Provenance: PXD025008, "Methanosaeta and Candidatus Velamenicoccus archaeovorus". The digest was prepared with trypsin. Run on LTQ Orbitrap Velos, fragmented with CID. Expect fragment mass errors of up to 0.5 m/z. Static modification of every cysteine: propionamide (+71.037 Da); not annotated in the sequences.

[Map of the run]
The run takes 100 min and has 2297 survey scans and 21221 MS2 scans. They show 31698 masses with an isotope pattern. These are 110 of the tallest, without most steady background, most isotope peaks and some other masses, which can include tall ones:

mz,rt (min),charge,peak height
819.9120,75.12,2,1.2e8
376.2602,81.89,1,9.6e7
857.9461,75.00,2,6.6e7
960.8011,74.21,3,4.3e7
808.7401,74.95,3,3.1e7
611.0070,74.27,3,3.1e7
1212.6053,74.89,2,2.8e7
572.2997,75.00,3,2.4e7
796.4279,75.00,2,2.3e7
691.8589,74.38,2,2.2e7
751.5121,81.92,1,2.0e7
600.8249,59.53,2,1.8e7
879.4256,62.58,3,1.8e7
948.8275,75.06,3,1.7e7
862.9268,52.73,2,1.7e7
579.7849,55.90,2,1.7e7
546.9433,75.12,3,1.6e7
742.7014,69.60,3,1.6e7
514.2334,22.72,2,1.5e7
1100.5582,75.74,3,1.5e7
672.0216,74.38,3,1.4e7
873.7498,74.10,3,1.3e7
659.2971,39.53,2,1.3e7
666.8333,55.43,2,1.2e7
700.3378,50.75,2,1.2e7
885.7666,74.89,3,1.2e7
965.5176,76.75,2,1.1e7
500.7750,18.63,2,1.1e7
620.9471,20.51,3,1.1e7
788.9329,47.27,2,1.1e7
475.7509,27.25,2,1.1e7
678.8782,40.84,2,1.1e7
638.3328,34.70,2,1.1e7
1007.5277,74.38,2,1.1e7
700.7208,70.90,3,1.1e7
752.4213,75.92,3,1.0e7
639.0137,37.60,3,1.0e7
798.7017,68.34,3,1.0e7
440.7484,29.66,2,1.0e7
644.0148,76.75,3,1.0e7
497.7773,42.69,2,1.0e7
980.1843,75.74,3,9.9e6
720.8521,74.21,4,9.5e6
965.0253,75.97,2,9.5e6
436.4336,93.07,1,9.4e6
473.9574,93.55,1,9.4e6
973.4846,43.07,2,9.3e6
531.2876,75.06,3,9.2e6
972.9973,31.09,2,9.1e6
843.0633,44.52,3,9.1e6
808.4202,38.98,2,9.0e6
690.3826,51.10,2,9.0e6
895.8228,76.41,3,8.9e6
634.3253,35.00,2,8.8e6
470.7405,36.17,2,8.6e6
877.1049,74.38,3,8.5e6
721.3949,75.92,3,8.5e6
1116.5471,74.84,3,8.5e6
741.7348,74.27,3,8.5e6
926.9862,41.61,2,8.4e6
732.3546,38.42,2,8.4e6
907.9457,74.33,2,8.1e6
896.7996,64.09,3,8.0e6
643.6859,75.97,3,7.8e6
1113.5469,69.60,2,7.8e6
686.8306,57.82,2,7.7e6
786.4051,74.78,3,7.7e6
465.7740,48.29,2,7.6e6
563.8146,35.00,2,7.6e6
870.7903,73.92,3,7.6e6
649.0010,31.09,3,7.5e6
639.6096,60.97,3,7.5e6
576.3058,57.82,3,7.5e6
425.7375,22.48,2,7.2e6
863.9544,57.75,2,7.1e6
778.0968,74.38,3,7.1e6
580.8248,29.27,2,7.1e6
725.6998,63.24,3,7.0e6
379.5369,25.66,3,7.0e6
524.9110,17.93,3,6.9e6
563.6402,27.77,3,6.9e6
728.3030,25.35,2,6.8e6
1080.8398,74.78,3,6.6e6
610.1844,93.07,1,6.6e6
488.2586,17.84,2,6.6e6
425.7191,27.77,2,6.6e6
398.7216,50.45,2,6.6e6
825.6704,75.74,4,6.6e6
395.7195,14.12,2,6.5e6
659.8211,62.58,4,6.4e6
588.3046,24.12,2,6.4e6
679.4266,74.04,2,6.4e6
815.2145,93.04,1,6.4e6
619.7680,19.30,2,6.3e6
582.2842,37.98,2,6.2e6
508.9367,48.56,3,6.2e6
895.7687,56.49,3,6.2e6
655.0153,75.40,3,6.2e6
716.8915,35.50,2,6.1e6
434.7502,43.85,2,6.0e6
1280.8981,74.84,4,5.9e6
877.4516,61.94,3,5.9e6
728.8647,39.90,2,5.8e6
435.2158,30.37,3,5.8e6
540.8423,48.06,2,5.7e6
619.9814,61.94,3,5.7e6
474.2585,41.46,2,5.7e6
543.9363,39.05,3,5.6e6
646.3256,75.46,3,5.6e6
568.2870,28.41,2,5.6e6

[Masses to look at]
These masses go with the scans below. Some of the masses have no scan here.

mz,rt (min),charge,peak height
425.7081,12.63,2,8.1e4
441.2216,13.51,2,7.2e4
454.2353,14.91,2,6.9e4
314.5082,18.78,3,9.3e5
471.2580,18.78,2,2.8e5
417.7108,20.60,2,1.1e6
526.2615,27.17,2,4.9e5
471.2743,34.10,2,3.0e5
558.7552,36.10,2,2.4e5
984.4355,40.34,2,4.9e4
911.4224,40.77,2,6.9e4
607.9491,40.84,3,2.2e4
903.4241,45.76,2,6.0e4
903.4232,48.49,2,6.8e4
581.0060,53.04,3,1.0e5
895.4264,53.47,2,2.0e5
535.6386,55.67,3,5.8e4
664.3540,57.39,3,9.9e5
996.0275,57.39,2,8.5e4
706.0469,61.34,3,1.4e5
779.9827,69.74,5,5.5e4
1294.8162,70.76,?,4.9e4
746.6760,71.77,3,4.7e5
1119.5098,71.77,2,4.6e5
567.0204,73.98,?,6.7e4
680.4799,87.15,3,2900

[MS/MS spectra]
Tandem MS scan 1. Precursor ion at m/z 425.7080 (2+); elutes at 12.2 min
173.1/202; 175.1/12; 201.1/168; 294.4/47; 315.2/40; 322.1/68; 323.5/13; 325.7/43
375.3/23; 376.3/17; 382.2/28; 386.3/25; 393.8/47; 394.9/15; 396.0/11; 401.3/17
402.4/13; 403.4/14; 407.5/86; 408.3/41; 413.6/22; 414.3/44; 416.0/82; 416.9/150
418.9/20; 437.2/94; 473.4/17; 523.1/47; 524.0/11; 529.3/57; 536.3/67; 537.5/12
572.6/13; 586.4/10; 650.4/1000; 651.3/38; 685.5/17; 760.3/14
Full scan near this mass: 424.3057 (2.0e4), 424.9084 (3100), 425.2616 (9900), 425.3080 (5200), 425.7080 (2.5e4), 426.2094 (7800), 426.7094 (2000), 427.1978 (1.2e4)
Peak annotations: 322.1 (y2), 437.2 (y3), 536.3 (y4), 650.4 (y5), 325.7 (y5^2), 375.3 (y6^2), 201.1 (b2), 315.2 (b3), 414.3 (b4), 529.3 (b5), 173.1 (a2), 386.3 (a4), 416.9 (prec-H2O^2), 537.5 (y4+i), 651.3 (y5+i)
Ranking:
- TVNVDM(ox)R - almost certain

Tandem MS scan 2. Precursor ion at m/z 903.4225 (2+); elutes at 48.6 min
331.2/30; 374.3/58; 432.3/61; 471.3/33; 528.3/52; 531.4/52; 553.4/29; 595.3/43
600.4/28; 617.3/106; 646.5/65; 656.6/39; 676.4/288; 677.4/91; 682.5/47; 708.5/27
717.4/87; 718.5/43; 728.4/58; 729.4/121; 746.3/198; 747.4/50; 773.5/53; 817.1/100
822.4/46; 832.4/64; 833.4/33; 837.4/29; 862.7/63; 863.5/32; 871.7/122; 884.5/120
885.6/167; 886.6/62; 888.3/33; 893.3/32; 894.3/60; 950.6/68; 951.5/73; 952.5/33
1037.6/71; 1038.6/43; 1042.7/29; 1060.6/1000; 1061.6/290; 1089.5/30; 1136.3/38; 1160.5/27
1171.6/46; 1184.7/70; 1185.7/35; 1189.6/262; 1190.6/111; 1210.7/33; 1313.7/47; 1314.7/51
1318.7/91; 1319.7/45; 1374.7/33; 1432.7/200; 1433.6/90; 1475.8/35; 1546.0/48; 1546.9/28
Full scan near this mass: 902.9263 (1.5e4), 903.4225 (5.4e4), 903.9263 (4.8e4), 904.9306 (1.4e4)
Peak annotations: 331.2 (y3), 432.3 (y4), 531.4 (y5), 646.5 (y6), 717.4 (y7), 832.4 (y8), 1060.6 (y10), 1189.6 (y11), 595.3 (y11^2), 1318.7 (y12), 1432.7 (y13), 773.5 (y14^2), 374.3 (b3), 617.3 (b5), 746.3 (b6), 1089.5 (b9), 1160.5 (b10), 1374.7 (b12), 1475.8 (b13), 1171.6 (y11-H2O), 471.3 (b4-NH3), 600.4 (b5-NH3), 728.4 (b6-H2O), 729.4 (b6-NH3), 747.4 (b6+i), 833.4 (y8+i), 1061.6 (y10+i), 1190.6 (y11+i), 1319.7 (y12+i), 1433.6 (y13+i)
Ranking:
- M(ox)LLNEEPMDADVTGVR - almost certain

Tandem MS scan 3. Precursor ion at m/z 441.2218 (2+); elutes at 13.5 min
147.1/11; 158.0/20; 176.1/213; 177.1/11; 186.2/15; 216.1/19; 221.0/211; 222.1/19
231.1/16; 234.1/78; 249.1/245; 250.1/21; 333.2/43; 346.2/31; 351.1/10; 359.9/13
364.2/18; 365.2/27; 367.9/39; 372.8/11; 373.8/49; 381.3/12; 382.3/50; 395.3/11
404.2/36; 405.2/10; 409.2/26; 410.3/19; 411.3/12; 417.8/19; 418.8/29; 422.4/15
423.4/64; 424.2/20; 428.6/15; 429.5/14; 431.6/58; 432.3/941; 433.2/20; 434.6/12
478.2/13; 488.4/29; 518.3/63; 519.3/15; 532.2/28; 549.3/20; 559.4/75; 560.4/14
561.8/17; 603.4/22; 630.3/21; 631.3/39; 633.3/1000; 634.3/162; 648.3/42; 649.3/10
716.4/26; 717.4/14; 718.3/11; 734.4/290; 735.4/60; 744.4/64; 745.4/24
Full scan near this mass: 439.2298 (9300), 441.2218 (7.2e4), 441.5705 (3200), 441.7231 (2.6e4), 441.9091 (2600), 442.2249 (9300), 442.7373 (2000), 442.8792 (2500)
Peak annotations: 234.1 (y2), 333.2 (y3), 404.2 (y4), 518.3 (y5), 633.3 (y6), 734.4 (y7), 249.1 (b2), 648.3 (b6), 716.4 (y7-H2O), 346.2 (b3-H2O), 532.2 (b5-NH3), 630.3 (b6-H2O), 631.3 (b6-NH3), 221.0 (a2), 432.3 (prec-H2O^2), 405.2 (y4+i), 519.3 (y5+i), 634.3 (y6+i), 649.3 (b6+i), 717.4 (y7-H2O+i)
Ranking:
- FTDNAVSK - almost certain

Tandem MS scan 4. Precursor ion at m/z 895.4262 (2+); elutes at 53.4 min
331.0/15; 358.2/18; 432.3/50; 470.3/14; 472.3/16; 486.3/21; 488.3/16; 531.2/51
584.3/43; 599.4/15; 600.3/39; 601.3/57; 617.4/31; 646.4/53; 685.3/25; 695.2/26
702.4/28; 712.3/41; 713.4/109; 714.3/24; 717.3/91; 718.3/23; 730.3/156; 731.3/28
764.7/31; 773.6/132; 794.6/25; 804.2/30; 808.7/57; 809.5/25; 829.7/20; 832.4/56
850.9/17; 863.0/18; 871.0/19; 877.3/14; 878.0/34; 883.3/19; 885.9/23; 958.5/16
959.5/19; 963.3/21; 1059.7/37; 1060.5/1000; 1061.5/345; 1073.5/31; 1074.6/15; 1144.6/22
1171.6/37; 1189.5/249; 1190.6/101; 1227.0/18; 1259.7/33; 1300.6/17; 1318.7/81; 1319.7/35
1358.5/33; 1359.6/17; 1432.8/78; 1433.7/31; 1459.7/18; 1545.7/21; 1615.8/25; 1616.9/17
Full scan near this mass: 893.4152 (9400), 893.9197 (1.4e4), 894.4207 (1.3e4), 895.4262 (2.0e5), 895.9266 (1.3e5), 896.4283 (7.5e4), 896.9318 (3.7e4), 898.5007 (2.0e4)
Against scan 2, the neutral mass is about 15.99 Da lighter. Recurring here: scan 2's y6, y7, y8, y10, y11, y12, y13 and y14^2. Moved by the same mass: that scan's b5 to 601.3, b6 to 730.3, b9 to 1073.5, b10 to 1144.6, b12 to 1358.5.
Peak annotations: 432.3 (y4), 646.4 (y6), 717.3 (y7), 832.4 (y8), 963.3 (y9), 1060.5 (y10), 1189.5 (y11), 1318.7 (y12), 1432.8 (y13), 1545.7 (y14), 773.6 (y14^2), 601.3 (b5), 730.3 (b6), 958.5 (b8), 1073.5 (b9), 1144.6 (b10), 1259.7 (b11), 1358.5 (b12), 1459.7 (b13), 1615.8 (b15), 1171.6 (y11-H2O), 584.3 (b5-NH3), 712.3 (b6-H2O), 713.4 (b6-NH3), 702.4 (a6), 714.3 (b6-NH3+i), 718.3 (y7+i), 731.3 (b6+i), 1061.5 (y10+i), 1074.6 (b9+i), 1190.6 (y11+i), 1319.7 (y12+i), 1359.6 (b12+i), 1433.7 (y13+i), 1616.9 (b15+i)
Ranking:
- MLLNEEPMDADVTGVR - almost certain

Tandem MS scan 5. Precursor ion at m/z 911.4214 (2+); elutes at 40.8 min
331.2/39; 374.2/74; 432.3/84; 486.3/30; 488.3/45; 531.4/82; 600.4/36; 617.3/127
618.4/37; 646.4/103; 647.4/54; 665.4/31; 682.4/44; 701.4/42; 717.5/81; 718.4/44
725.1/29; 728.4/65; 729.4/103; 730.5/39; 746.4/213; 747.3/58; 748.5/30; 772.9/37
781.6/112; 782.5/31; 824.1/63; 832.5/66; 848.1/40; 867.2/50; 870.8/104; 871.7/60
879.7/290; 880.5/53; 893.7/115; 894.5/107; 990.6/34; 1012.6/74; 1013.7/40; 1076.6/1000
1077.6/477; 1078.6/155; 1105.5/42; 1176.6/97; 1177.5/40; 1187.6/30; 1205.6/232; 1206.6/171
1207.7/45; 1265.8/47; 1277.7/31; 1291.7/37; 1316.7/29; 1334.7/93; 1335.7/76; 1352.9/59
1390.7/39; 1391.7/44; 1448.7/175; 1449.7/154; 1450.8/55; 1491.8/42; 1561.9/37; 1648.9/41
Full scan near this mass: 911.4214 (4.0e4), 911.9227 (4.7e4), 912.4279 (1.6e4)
Relative to scan 2, the neutral mass is about 16.00 Da heavier. Shared peaks include scan 2's b5, b6, y3, y4, y5, y6, y7 and y8. Shifted by that mass: scan 2's b9 to 1105.5, b10 to 1176.6, b12 to 1390.7, b13 to 1491.8, y10 to 1076.6.
Peak annotations: 331.2 (y3), 432.3 (y4), 531.4 (y5), 646.4 (y6), 717.5 (y7), 832.5 (y8), 1076.6 (y10), 1205.6 (y11), 1334.7 (y12), 1448.7 (y13), 1561.9 (y14), 781.6 (y14^2), 374.2 (b3), 488.3 (b4), 617.3 (b5), 746.4 (b6), 990.6 (b8), 1105.5 (b9), 1176.6 (b10), 1291.7 (b11), 1390.7 (b12), 1491.8 (b13), 1187.6 (y11-H2O), 1316.7 (y12-H2O), 600.4 (b5-NH3), 728.4 (b6-H2O), 729.4 (b6-NH3), 618.4 (b5+i), 647.4 (y6+i), 730.5 (b6-NH3+i), 747.3 (b6+i), 1077.6 (y10+i), 1177.5 (b10+i), 1206.6 (y11+i), 1335.7 (y12+i), 1449.7 (y13+i)
Ranking:
- M(ox)LLNEEPM(ox)DADVTGVR - almost certain

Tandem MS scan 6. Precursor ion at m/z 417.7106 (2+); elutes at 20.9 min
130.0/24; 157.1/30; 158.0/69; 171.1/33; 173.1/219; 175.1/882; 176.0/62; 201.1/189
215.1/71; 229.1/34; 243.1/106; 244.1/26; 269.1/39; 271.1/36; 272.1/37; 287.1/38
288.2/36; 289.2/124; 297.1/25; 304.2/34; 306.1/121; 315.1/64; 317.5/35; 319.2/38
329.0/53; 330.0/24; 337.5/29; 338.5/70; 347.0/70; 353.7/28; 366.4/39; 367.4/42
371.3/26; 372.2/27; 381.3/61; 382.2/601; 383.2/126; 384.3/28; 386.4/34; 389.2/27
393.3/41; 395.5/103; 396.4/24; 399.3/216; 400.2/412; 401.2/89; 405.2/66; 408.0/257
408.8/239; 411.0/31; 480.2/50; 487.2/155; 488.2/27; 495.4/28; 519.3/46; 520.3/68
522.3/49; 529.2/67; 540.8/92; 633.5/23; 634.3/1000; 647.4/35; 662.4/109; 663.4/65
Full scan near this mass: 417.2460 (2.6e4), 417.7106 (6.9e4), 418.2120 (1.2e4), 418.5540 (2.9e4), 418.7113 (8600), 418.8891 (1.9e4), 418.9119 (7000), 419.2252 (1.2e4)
Compared with scan 1, this peptide measures about 15.99 Da lighter. Shared peaks include that scan's b2, b3 and b5. Shifted by that mass: that scan's y2 to 306.1, y4 to 520.3, y5 to 634.3.
Peak annotations: 175.1 (y1), 306.1 (y2), 520.3 (y4), 634.3 (y5), 201.1 (b2), 315.1 (b3), 529.2 (b5), 157.1 (y1-H2O), 158.0 (y1-NH3), 289.2 (y2-NH3), 297.1 (b3-H2O), 173.1 (a2), 287.1 (a3)
Ranking:
- TVNVDMR - highly likely

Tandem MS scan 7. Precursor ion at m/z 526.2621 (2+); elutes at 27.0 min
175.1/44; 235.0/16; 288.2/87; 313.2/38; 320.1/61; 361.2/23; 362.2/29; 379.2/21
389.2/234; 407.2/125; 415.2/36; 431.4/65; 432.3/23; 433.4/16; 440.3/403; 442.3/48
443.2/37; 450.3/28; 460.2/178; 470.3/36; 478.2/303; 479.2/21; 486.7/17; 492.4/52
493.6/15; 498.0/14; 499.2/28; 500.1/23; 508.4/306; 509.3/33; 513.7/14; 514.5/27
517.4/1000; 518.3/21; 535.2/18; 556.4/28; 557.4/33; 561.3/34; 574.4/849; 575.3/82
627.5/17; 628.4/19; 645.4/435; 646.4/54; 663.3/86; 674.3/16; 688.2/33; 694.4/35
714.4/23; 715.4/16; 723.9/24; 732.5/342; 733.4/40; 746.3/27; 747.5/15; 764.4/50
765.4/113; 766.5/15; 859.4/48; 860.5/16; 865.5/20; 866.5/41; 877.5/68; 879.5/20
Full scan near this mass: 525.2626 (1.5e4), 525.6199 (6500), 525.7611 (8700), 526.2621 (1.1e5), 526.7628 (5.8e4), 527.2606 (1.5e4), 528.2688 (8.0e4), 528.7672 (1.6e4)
Peak annotations: 175.1 (y1), 288.2 (y2), 389.2 (y3), 574.4 (y5), 645.4 (y6), 732.5 (y7), 879.5 (y8), 440.3 (y8^2), 320.1 (b3), 407.2 (b4), 478.2 (b5), 535.2 (b6), 663.3 (b7), 764.4 (b8), 877.5 (b9), 499.2 (y4-H2O), 556.4 (y5-H2O), 557.4 (y5-NH3), 714.4 (y7-H2O), 460.2 (b5-H2O), 746.3 (b8-H2O), 859.4 (b9-H2O), 379.2 (a4), 450.3 (a5), 479.2 (b5+i), 575.3 (y5+i), 733.4 (y7+i), 747.5 (b8-H2O+i)
Ranking:
- GDFSAGQTLR - almost certain

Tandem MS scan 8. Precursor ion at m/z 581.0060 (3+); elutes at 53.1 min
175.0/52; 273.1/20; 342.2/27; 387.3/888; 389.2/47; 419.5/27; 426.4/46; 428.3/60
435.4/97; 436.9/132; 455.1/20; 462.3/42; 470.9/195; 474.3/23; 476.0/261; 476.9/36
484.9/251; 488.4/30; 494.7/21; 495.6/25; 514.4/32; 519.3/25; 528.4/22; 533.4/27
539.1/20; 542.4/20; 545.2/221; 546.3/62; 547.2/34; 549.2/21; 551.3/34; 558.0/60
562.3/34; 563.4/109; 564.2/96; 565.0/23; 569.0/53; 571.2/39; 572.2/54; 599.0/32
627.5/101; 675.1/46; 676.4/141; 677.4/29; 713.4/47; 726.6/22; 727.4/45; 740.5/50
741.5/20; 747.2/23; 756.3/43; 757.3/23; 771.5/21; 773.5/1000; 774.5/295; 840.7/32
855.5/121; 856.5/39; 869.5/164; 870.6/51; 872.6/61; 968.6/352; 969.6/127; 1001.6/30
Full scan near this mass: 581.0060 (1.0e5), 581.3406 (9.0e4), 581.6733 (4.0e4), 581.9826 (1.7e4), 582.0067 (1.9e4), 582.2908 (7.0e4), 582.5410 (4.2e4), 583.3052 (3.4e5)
Peak annotations: 389.2 (y3), 488.4 (y4), 545.2 (y5), 676.4 (y6), 773.5 (y7), 387.3 (y7^2), 872.6 (y8), 436.9 (y8^2), 1001.6 (y9), 558.0 (y10^2), 514.4 (b5), 740.5 (b7), 869.5 (b8), 435.4 (b8^2), 968.6 (b9), 484.9 (b9^2), 533.4 (b10^2), 599.0 (b11^2), 727.4 (b14^2), 528.4 (y5-NH3), 855.5 (y8-NH3), 476.0 (b9-H2O^2), 627.5 (b6 or b12^2), 546.3 (y5+i), 677.4 (y6+i), 741.5 (b7+i), 774.5 (y7+i), 856.5 (y8-NH3+i), 870.6 (b8+i), 969.6 (b9+i)
Ranking:
- IKNTGLIEVPMGVTLR - almost certain

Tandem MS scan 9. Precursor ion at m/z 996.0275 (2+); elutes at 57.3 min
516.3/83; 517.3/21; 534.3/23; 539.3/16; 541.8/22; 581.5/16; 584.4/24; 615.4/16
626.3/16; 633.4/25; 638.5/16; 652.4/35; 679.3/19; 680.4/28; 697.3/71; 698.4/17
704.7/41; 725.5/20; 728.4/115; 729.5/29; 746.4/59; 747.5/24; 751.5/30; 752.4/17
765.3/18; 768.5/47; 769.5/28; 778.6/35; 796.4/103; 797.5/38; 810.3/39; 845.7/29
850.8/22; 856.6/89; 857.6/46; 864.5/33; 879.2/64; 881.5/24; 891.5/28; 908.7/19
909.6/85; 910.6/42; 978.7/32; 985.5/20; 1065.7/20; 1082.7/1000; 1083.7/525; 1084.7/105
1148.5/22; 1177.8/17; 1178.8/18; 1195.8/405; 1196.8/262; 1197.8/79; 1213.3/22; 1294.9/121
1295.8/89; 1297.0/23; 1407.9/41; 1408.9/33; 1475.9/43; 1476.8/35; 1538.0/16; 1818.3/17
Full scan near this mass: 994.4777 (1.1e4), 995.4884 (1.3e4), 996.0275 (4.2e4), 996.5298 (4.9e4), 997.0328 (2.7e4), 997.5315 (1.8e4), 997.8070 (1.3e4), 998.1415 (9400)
Peak annotations: 516.3 (y4), 728.4 (y6), 856.6 (y7), 1082.7 (y9), 541.8 (y9^2), 1195.8 (y10), 1294.9 (y11), 1407.9 (y12), 704.7 (y12^2), 879.2 (y15^2), 584.4 (b5), 697.3 (b6), 796.4 (b7), 909.6 (b8), 1475.9 (b13), 1065.7 (y9-NH3), 1177.8 (y10-H2O), 1178.8 (y10-NH3), 680.4 (b6-NH3), 778.6 (b7-H2O), 891.5 (b8-H2O), 768.5 (a7), 881.5 (a8), 978.7 (a9), 517.3 (y4+i), 698.4 (b6+i), 729.5 (y6+i), 797.5 (b7+i), 857.6 (y7+i), 910.6 (b8+i), 1083.7 (y9+i), 1196.8 (y10+i), 1295.8 (y11+i), 1408.9 (y12+i), 1476.8 (b13+i)
Ranking:
- AYGYELVLPEKPDEIVR - almost certain

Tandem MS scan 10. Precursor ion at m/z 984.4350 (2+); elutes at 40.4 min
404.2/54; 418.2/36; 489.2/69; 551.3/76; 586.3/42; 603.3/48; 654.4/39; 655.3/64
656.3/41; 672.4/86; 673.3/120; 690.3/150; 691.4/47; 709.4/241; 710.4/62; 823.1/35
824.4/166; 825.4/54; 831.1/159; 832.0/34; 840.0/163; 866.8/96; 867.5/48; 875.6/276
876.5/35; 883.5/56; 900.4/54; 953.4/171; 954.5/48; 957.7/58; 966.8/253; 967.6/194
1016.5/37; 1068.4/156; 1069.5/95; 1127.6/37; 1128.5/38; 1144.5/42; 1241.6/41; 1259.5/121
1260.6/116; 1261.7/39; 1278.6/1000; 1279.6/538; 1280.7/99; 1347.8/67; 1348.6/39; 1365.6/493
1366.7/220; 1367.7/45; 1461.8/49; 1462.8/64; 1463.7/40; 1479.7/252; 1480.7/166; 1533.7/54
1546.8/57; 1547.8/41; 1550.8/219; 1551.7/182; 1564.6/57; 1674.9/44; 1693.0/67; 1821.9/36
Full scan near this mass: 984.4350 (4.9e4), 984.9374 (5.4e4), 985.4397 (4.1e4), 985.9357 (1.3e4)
Peak annotations: 404.2 (y3), 551.3 (y4), 709.4 (y6), 824.4 (y7), 953.4 (y8), 1068.4 (y9), 1278.6 (y11), 1365.6 (y12), 1479.7 (y13), 1550.8 (y14), 840.0 (y15^2), 875.6 (y16^2), 418.2 (b4), 489.2 (b5), 603.3 (b6), 690.3 (b7), 900.4 (b9), 1144.5 (b11), 1259.5 (b12), 1564.6 (b15), 1821.9 (b17), 1347.8 (y12-H2O), 1461.8 (y13-H2O), 1462.8 (y13-NH3), 1533.7 (y14-NH3), 831.1 (y15-H2O^2), 586.3 (b6-NH3), 672.4 (b7-H2O), 673.3 (b7-NH3), 883.5 (b9-NH3), 1127.6 (b11-NH3), 1241.6 (b12-H2O), 1546.8 (b15-H2O), 1674.9 (b16-H2O), 710.4 (y6+i), 825.4 (y7+i), 954.5 (y8+i), 1069.5 (y9+i), 1279.6 (y11+i), 1366.7 (y12+i), 1463.7 (y13-NH3+i), 1480.7 (y13+i), 1547.8 (b15-H2O+i), 1551.7 (y14+i)
Ranking:
- SMAQANSPLDEDGTFQEK - almost certain

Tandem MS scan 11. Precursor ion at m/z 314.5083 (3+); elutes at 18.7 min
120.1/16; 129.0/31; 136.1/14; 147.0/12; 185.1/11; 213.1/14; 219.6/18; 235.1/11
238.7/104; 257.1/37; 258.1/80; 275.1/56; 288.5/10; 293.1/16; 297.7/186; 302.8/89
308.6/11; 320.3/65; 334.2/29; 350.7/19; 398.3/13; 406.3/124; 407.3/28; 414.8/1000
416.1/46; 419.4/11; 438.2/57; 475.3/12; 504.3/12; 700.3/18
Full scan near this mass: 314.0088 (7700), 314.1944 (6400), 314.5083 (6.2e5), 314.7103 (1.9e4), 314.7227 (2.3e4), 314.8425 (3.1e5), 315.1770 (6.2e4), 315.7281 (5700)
Peak annotations: 275.1 (y2), 438.2 (y3), 700.3 (y5), 414.8 (y6^2), 504.3 (b4), 334.2 (b5^2), 257.1 (y2-H2O), 258.1 (y2-NH3)
Ranking:
- IKDFYQK - almost certain

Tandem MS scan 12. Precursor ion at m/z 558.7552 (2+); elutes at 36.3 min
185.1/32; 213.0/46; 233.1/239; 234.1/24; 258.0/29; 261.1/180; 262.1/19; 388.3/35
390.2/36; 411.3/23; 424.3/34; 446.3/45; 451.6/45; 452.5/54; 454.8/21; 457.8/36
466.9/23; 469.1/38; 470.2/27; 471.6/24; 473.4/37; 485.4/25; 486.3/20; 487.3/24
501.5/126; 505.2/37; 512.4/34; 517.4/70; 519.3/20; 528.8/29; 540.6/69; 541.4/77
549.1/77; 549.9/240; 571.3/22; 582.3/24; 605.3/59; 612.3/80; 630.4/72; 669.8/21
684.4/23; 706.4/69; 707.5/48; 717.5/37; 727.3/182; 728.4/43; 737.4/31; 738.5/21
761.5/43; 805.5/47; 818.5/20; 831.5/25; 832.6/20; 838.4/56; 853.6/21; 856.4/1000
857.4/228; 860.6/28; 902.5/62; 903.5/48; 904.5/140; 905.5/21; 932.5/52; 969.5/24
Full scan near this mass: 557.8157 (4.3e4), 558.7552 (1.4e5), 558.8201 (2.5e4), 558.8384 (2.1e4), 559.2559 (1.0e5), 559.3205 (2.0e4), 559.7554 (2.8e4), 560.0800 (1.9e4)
Peak annotations: 424.3 (y4), 612.3 (y6), 727.3 (y7), 856.4 (y8), 969.5 (y9), 390.2 (b3), 505.2 (b4), 487.3 (b4-H2O), 233.1 (a2), 261.1 (y3 or b2), 549.9 (prec-H2O^2), 728.4 (y7+i), 857.4 (y8+i)
Ranking:
- FIEDGMYGGK - almost certain

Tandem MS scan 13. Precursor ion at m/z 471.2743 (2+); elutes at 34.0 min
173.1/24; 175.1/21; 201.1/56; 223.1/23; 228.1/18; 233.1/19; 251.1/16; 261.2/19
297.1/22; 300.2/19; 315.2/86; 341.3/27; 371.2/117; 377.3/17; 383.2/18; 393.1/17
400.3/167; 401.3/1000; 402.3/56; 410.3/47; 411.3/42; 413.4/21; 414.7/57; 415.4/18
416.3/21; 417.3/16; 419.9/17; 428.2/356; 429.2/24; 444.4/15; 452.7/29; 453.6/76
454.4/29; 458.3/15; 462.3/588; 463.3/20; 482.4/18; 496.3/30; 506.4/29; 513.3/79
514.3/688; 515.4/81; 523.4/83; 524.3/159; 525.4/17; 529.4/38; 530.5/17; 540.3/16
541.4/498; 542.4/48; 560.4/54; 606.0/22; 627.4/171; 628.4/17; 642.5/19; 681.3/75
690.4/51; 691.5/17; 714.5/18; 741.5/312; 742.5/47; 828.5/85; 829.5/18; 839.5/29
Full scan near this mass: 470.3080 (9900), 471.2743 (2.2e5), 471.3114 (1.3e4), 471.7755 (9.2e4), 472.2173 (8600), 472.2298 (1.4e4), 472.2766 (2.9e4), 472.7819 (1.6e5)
Peak annotations: 175.1 (y1), 401.3 (y3), 514.3 (y4), 627.4 (y5), 741.5 (y6), 371.2 (y6^2), 828.5 (y7), 201.1 (b2), 315.2 (b3), 428.2 (b4), 541.4 (b5), 496.3 (y4-H2O), 297.1 (b3-H2O), 410.3 (b4-H2O), 523.4 (b5-H2O), 524.3 (b5-NH3), 173.1 (a2), 400.3 (a4), 513.3 (a5), 462.3 (prec-H2O^2), 402.3 (y3+i), 429.2 (b4+i), 515.4 (y4+i), 525.4 (b5-NH3+i), 542.4 (b5+i), 628.4 (y5+i), 742.5 (y6+i), 829.5 (y7+i)
Ranking:
- LSNLLPER - almost certain

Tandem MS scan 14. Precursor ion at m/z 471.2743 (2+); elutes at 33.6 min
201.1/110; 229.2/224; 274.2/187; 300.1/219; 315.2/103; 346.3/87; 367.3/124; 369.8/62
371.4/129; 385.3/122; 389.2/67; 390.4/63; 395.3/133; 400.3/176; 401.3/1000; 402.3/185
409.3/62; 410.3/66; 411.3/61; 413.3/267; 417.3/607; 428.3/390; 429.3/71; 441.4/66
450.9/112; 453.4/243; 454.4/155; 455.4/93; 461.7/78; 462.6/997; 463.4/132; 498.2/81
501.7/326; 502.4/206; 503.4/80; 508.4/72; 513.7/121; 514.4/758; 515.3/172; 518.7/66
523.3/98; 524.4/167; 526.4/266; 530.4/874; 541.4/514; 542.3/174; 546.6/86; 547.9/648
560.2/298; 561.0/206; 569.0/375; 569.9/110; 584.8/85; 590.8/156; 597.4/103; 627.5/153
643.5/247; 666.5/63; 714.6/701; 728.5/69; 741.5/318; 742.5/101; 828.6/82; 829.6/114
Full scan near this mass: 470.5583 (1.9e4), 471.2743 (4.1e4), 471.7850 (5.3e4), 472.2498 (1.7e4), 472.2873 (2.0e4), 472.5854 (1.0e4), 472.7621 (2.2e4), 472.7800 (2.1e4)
Same precursor as scan 13 and at about the same time. Recurring here: scan 13's b4, b5, y3, y4, y5, y6, y6^2 and y7.
Peak annotations: 401.3 (y3), 514.4 (y4), 627.5 (y5), 741.5 (y6), 371.4 (y6^2), 828.6 (y7), 201.1 (b2), 315.2 (b3), 428.3 (b4), 541.4 (b5), 410.3 (b4-H2O), 524.4 (b5-NH3), 400.3 (a4), 462.6 (prec-H2O^2), 402.3 (y3+i), 429.3 (b4+i), 515.3 (y4+i), 542.3 (b5+i), 742.5 (y6+i)
Ranking:
- LSNLLPER - almost certain

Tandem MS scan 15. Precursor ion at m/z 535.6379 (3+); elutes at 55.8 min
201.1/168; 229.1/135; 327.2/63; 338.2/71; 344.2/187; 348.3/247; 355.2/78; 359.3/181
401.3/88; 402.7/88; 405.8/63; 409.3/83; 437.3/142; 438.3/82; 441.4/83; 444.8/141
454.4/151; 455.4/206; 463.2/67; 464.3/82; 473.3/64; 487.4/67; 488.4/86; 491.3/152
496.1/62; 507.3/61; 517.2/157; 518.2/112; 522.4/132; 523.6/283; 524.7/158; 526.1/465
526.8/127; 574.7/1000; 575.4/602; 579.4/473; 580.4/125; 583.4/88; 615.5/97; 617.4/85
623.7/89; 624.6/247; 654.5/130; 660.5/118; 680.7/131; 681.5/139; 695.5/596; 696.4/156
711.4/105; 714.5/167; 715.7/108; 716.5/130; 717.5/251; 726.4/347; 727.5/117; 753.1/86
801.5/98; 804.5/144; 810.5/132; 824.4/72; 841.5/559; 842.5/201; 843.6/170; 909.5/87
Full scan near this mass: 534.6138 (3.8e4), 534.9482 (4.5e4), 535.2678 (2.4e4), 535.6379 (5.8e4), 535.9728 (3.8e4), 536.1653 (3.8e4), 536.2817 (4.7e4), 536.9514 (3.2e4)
Peak annotations: 488.4 (y4), 660.5 (y6), 717.5 (y7), 359.3 (y7^2), 804.5 (y8), 402.7 (y8^2), 583.4 (y11^2), 327.2 (b3), 654.5 (b6), 801.5 (b7), 444.8 (b8^2), 473.3 (b9^2), 522.4 (b5-NH3), 401.3 (y3 or b7^2)
Ranking:
- KVVLVDFSGGDSLIR - almost certain

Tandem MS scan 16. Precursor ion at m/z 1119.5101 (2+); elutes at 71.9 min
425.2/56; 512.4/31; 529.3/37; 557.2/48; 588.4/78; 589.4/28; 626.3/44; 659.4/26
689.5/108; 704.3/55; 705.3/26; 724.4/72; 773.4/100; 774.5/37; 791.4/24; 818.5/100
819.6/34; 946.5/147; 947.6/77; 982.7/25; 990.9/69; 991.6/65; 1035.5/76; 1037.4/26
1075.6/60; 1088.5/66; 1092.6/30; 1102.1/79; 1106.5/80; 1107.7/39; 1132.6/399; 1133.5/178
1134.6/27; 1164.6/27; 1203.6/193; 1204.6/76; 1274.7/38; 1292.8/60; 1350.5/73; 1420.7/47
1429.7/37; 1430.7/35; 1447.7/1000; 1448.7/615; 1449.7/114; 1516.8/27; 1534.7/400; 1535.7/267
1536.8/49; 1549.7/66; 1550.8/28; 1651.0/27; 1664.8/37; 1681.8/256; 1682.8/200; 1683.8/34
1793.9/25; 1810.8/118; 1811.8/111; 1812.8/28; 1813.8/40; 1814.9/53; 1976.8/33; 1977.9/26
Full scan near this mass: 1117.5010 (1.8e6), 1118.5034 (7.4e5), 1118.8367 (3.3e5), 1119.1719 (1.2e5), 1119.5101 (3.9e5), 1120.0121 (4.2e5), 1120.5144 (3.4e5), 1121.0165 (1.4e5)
Peak annotations: 425.2 (y3), 588.4 (y4), 689.5 (y5), 818.5 (y6), 946.5 (y7), 1075.6 (y8), 1132.6 (y9), 1203.6 (y10), 1350.5 (y11), 1447.7 (y12), 724.4 (y12^2), 1534.7 (y13), 1681.8 (y14), 1810.8 (y15), 990.9 (y17^2), 557.2 (b5), 704.3 (b6), 791.4 (b7), 1035.5 (b9), 1106.5 (b10), 1292.8 (b12), 1420.7 (b13), 1549.7 (b14), 1813.8 (b16), 1976.8 (b17), 1429.7 (y12-H2O), 1516.8 (y13-H2O), 1664.8 (y14-NH3), 1793.9 (y15-NH3), 773.4 (b7-H2O), 1088.5 (b10-H2O), 1274.7 (b12-H2O), 529.3 (a5), 589.4 (y4+i), 705.3 (b6+i), 774.5 (b7-H2O+i), 819.6 (y6+i), 947.6 (y7+i), 1133.5 (y9+i), 1204.6 (y10+i), 1448.7 (y12+i), 1535.7 (y13+i), 1550.8 (b14+i), 1682.8 (y14+i), 1811.8 (y15+i), 1814.9 (b16+i), 1977.9 (b17+i)
Ranking:
- WAGLEFSPFAGEQETYYSR - almost certain

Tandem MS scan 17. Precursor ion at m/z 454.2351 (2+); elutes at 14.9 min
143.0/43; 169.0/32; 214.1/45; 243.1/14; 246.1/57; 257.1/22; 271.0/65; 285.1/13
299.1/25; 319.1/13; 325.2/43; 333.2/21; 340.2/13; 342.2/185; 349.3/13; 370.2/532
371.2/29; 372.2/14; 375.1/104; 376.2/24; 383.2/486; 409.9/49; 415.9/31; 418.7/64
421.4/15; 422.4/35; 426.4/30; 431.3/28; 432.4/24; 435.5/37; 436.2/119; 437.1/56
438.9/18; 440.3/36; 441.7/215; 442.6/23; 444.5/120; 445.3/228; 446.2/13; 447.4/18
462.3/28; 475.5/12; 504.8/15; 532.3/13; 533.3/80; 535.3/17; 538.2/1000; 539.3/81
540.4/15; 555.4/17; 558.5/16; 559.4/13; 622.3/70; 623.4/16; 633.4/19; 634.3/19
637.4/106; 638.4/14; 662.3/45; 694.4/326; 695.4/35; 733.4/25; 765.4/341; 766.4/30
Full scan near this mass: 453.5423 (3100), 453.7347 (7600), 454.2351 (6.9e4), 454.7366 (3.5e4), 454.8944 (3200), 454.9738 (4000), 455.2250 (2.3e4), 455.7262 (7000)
Peak annotations: 246.1 (y2), 375.1 (y3), 538.2 (y4), 637.4 (y5), 694.4 (y6), 765.4 (y7), 383.2 (y7^2), 418.7 (y8^2), 143.0 (b2), 214.1 (b3), 271.0 (b4), 370.2 (b5), 533.3 (b6), 662.3 (b7), 733.4 (b8), 342.2 (a5), 445.3 (prec-H2O^2), 371.2 (b5+i), 376.2 (y3+i), 539.3 (y4+i), 638.4 (y5+i), 695.4 (y6+i), 766.4 (y7+i)
Ranking:
- AAAGVYEAR - almost certain

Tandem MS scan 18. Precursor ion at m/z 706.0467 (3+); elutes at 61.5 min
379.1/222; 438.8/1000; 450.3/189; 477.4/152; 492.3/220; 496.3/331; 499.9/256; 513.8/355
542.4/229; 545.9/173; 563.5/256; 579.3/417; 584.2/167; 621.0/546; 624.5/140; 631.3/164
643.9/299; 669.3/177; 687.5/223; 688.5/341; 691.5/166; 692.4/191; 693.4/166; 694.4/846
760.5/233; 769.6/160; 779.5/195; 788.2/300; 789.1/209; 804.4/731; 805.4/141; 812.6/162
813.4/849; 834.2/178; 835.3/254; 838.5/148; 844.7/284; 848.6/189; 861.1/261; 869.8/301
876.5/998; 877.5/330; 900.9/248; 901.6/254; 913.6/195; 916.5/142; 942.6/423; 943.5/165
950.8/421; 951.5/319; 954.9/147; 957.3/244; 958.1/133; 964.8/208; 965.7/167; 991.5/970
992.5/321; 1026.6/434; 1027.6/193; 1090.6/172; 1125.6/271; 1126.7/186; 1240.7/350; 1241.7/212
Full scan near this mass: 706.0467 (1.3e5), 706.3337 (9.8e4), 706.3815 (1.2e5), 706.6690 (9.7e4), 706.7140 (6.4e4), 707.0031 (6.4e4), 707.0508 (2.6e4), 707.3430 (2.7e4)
Peak annotations: 379.1 (y3), 450.3 (y4), 579.3 (y5), 692.4 (y6), 779.5 (y7), 876.5 (y8), 438.8 (y8^2), 991.5 (y9), 496.3 (y9^2), 1090.6 (y10), 545.9 (y10^2), 788.2 (y14^2), 844.7 (y15^2), 900.9 (y16^2), 950.8 (y17^2), 542.4 (b5), 913.6 (b8), 1026.6 (b9), 513.8 (b9^2), 1125.6 (b10), 1240.7 (b11), 621.0 (b11^2), 669.3 (b12^2), 769.6 (b14^2), 834.2 (b15^2), 869.8 (b16^2), 760.5 (b14-H2O^2), 563.5 (b10^2 or y15^3), 877.5 (y8+i), 992.5 (y9+i), 1027.6 (b9+i), 1126.7 (b10+i), 1241.7 (b11+i)
Ranking:
- SEVLLKENIVDPSLEAFGR - almost certain

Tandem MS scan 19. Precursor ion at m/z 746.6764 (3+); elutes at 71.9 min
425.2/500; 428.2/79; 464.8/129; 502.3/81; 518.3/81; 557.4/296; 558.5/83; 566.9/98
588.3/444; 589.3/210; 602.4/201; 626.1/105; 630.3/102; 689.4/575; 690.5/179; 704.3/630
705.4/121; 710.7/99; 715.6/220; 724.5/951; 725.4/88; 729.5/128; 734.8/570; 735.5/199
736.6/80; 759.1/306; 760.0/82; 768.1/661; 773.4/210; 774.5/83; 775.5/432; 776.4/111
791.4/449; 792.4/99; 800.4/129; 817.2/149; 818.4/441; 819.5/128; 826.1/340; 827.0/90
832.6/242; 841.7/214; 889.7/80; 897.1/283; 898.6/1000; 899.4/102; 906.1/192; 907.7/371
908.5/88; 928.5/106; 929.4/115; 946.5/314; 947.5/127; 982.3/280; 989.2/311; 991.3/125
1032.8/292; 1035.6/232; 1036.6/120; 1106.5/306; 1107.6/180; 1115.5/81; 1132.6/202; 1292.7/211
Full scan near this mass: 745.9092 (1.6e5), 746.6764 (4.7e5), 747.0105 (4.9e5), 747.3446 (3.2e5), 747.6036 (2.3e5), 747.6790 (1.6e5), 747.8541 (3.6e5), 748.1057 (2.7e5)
The same neutral mass as scan 16, in a different charge state and at about the same time. Recurring here: that scan's y3, y4, y5, y6, y7, y9, y12^2 and y17^2.
Peak annotations: 425.2 (y3), 588.3 (y4), 689.4 (y5), 818.4 (y6), 946.5 (y7), 1132.6 (y9), 566.9 (y9^2), 602.4 (y10^2), 724.5 (y12^2), 768.1 (y13^2), 841.7 (y14^2), 906.1 (y15^2), 991.3 (y17^2), 428.2 (b4), 557.4 (b5), 704.3 (b6), 791.4 (b7), 1035.6 (b9), 518.3 (b9^2), 1106.5 (b10), 1292.7 (b12), 775.5 (b14^2), 826.1 (b15^2), 907.7 (b16^2), 989.2 (b17^2), 800.4 (y6-H2O), 928.5 (y7-H2O), 929.4 (y7-NH3), 897.1 (y15-H2O^2), 773.4 (b7-H2O), 898.6 (b16-H2O^2), 558.5 (b5+i), 589.3 (y4+i), 690.5 (y5+i), 705.4 (b6+i), 774.5 (b7-H2O+i), 792.4 (b7+i), 819.5 (y6+i), 947.5 (y7+i), 1036.6 (b9+i), 1107.6 (b10+i)
Ranking:
- WAGLEFSPFAGEQETYYSR - almost certain

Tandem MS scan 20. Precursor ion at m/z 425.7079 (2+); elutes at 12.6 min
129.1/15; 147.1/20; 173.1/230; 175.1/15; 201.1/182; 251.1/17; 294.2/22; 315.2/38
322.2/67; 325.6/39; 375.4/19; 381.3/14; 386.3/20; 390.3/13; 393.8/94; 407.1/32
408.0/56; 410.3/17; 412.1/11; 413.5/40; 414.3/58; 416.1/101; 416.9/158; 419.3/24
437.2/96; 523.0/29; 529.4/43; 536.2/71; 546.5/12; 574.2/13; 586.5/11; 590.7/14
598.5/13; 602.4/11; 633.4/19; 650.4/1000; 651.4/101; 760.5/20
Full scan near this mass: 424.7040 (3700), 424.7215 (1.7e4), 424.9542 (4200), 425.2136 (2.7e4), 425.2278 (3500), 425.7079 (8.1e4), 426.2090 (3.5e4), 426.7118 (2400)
The same precursor as scan 1 and at about the same time. The peaks in common include that scan's b3, b4, b5, y2, y3, y4, y5 and y5^2.
Peak annotations: 322.2 (y2), 437.2 (y3), 536.2 (y4), 650.4 (y5), 325.6 (y5^2), 201.1 (b2), 315.2 (b3), 414.3 (b4), 529.4 (b5), 419.3 (y3-H2O), 173.1 (a2), 386.3 (a4), 416.9 (prec-H2O^2), 651.4 (y5+i)
Ranking:
- TVNVDM(ox)R - almost certain

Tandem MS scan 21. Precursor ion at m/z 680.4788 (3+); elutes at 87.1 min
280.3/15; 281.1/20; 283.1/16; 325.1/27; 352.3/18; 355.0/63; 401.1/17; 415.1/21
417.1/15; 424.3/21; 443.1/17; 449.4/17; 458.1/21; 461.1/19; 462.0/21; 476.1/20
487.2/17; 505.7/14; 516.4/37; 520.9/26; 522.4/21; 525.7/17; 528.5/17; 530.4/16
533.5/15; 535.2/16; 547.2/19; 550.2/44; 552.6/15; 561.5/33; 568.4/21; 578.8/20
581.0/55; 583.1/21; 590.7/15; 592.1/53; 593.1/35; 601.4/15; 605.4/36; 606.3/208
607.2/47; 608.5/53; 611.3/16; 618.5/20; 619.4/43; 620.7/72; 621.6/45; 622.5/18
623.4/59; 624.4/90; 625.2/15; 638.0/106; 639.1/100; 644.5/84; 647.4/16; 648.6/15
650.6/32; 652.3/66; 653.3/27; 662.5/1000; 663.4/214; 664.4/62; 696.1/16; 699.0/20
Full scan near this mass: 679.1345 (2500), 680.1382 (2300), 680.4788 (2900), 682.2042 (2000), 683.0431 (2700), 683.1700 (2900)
Peak annotations: no assignments
Ranking: unidentified

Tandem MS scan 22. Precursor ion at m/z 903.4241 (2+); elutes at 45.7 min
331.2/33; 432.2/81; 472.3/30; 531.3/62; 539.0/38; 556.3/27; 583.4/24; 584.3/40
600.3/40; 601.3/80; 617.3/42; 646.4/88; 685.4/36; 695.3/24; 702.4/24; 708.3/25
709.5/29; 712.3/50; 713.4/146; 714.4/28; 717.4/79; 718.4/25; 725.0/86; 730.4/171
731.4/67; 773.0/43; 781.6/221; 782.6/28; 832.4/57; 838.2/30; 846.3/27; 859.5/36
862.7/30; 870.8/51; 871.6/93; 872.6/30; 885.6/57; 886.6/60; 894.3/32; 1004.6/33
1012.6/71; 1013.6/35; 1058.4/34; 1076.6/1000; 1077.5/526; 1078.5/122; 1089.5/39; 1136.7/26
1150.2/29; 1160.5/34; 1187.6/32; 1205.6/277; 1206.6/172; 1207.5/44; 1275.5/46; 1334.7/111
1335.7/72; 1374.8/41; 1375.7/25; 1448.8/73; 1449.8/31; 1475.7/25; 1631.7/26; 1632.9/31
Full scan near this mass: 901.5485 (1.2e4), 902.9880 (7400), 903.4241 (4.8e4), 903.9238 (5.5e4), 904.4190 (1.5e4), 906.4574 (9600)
Same precursor as scan 2, but 3 min earlier. A modification may sit on another residue here, which would move the fragments between the two sites. Shared peaks include that scan's b10, b13, y3, y4, y5, y6, y7 and y8.
Peak annotations: 331.2 (y3), 432.2 (y4), 531.3 (y5), 646.4 (y6), 717.4 (y7), 832.4 (y8), 1076.6 (y10), 539.0 (y10^2), 1205.6 (y11), 1334.7 (y12), 1448.8 (y13), 725.0 (y13^2), 781.6 (y14^2), 472.3 (b4), 601.3 (b5), 730.4 (b6), 1089.5 (b9), 1160.5 (b10), 1275.5 (b11), 1475.7 (b13), 1631.7 (b15), 1187.6 (y11-H2O), 583.4 (b5-H2O), 584.3 (b5-NH3), 712.3 (b6-H2O), 713.4 (b6-NH3), 702.4 (a6), 714.4 (b6-NH3+i), 718.4 (y7+i), 731.4 (b6+i), 1077.5 (y10+i), 1206.6 (y11+i), 1335.7 (y12+i), 1449.8 (y13+i), 1632.9 (b15+i)
Ranking:
- MLLNEEPM(ox)DADVTGVR - almost certain

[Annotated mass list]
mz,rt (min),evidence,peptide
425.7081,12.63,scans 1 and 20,TVNVDM(ox)R
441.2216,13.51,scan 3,FTDNAVSK
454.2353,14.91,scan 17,AAAGVYEAR
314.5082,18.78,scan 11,IKDFYQK
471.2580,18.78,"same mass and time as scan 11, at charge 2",IKDFYQK
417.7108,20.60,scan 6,TVNVDMR
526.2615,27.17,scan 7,GDFSAGQTLR
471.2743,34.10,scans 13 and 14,LSNLLPER
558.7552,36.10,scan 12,FIEDGMYGGK
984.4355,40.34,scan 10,SMAQANSPLDEDGTFQEK
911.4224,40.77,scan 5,M(ox)LLNEEPM(ox)DADVTGVR
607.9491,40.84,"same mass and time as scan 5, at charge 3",M(ox)LLNEEPM(ox)DADVTGVR
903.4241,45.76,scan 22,MLLNEEPM(ox)DADVTGVR
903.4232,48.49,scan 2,M(ox)LLNEEPMDADVTGVR
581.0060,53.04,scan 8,IKNTGLIEVPMGVTLR
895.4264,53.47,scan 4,MLLNEEPMDADVTGVR
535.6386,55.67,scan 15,KVVLVDFSGGDSLIR
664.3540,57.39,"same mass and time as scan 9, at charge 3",AYGYELVLPEKPDEIVR
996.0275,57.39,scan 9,AYGYELVLPEKPDEIVR
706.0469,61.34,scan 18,SEVLLKENIVDPSLEAFGR
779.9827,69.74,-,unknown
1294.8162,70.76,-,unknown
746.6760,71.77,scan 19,WAGLEFSPFAGEQETYYSR
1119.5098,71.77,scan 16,WAGLEFSPFAGEQETYYSR
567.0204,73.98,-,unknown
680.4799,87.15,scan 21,unknown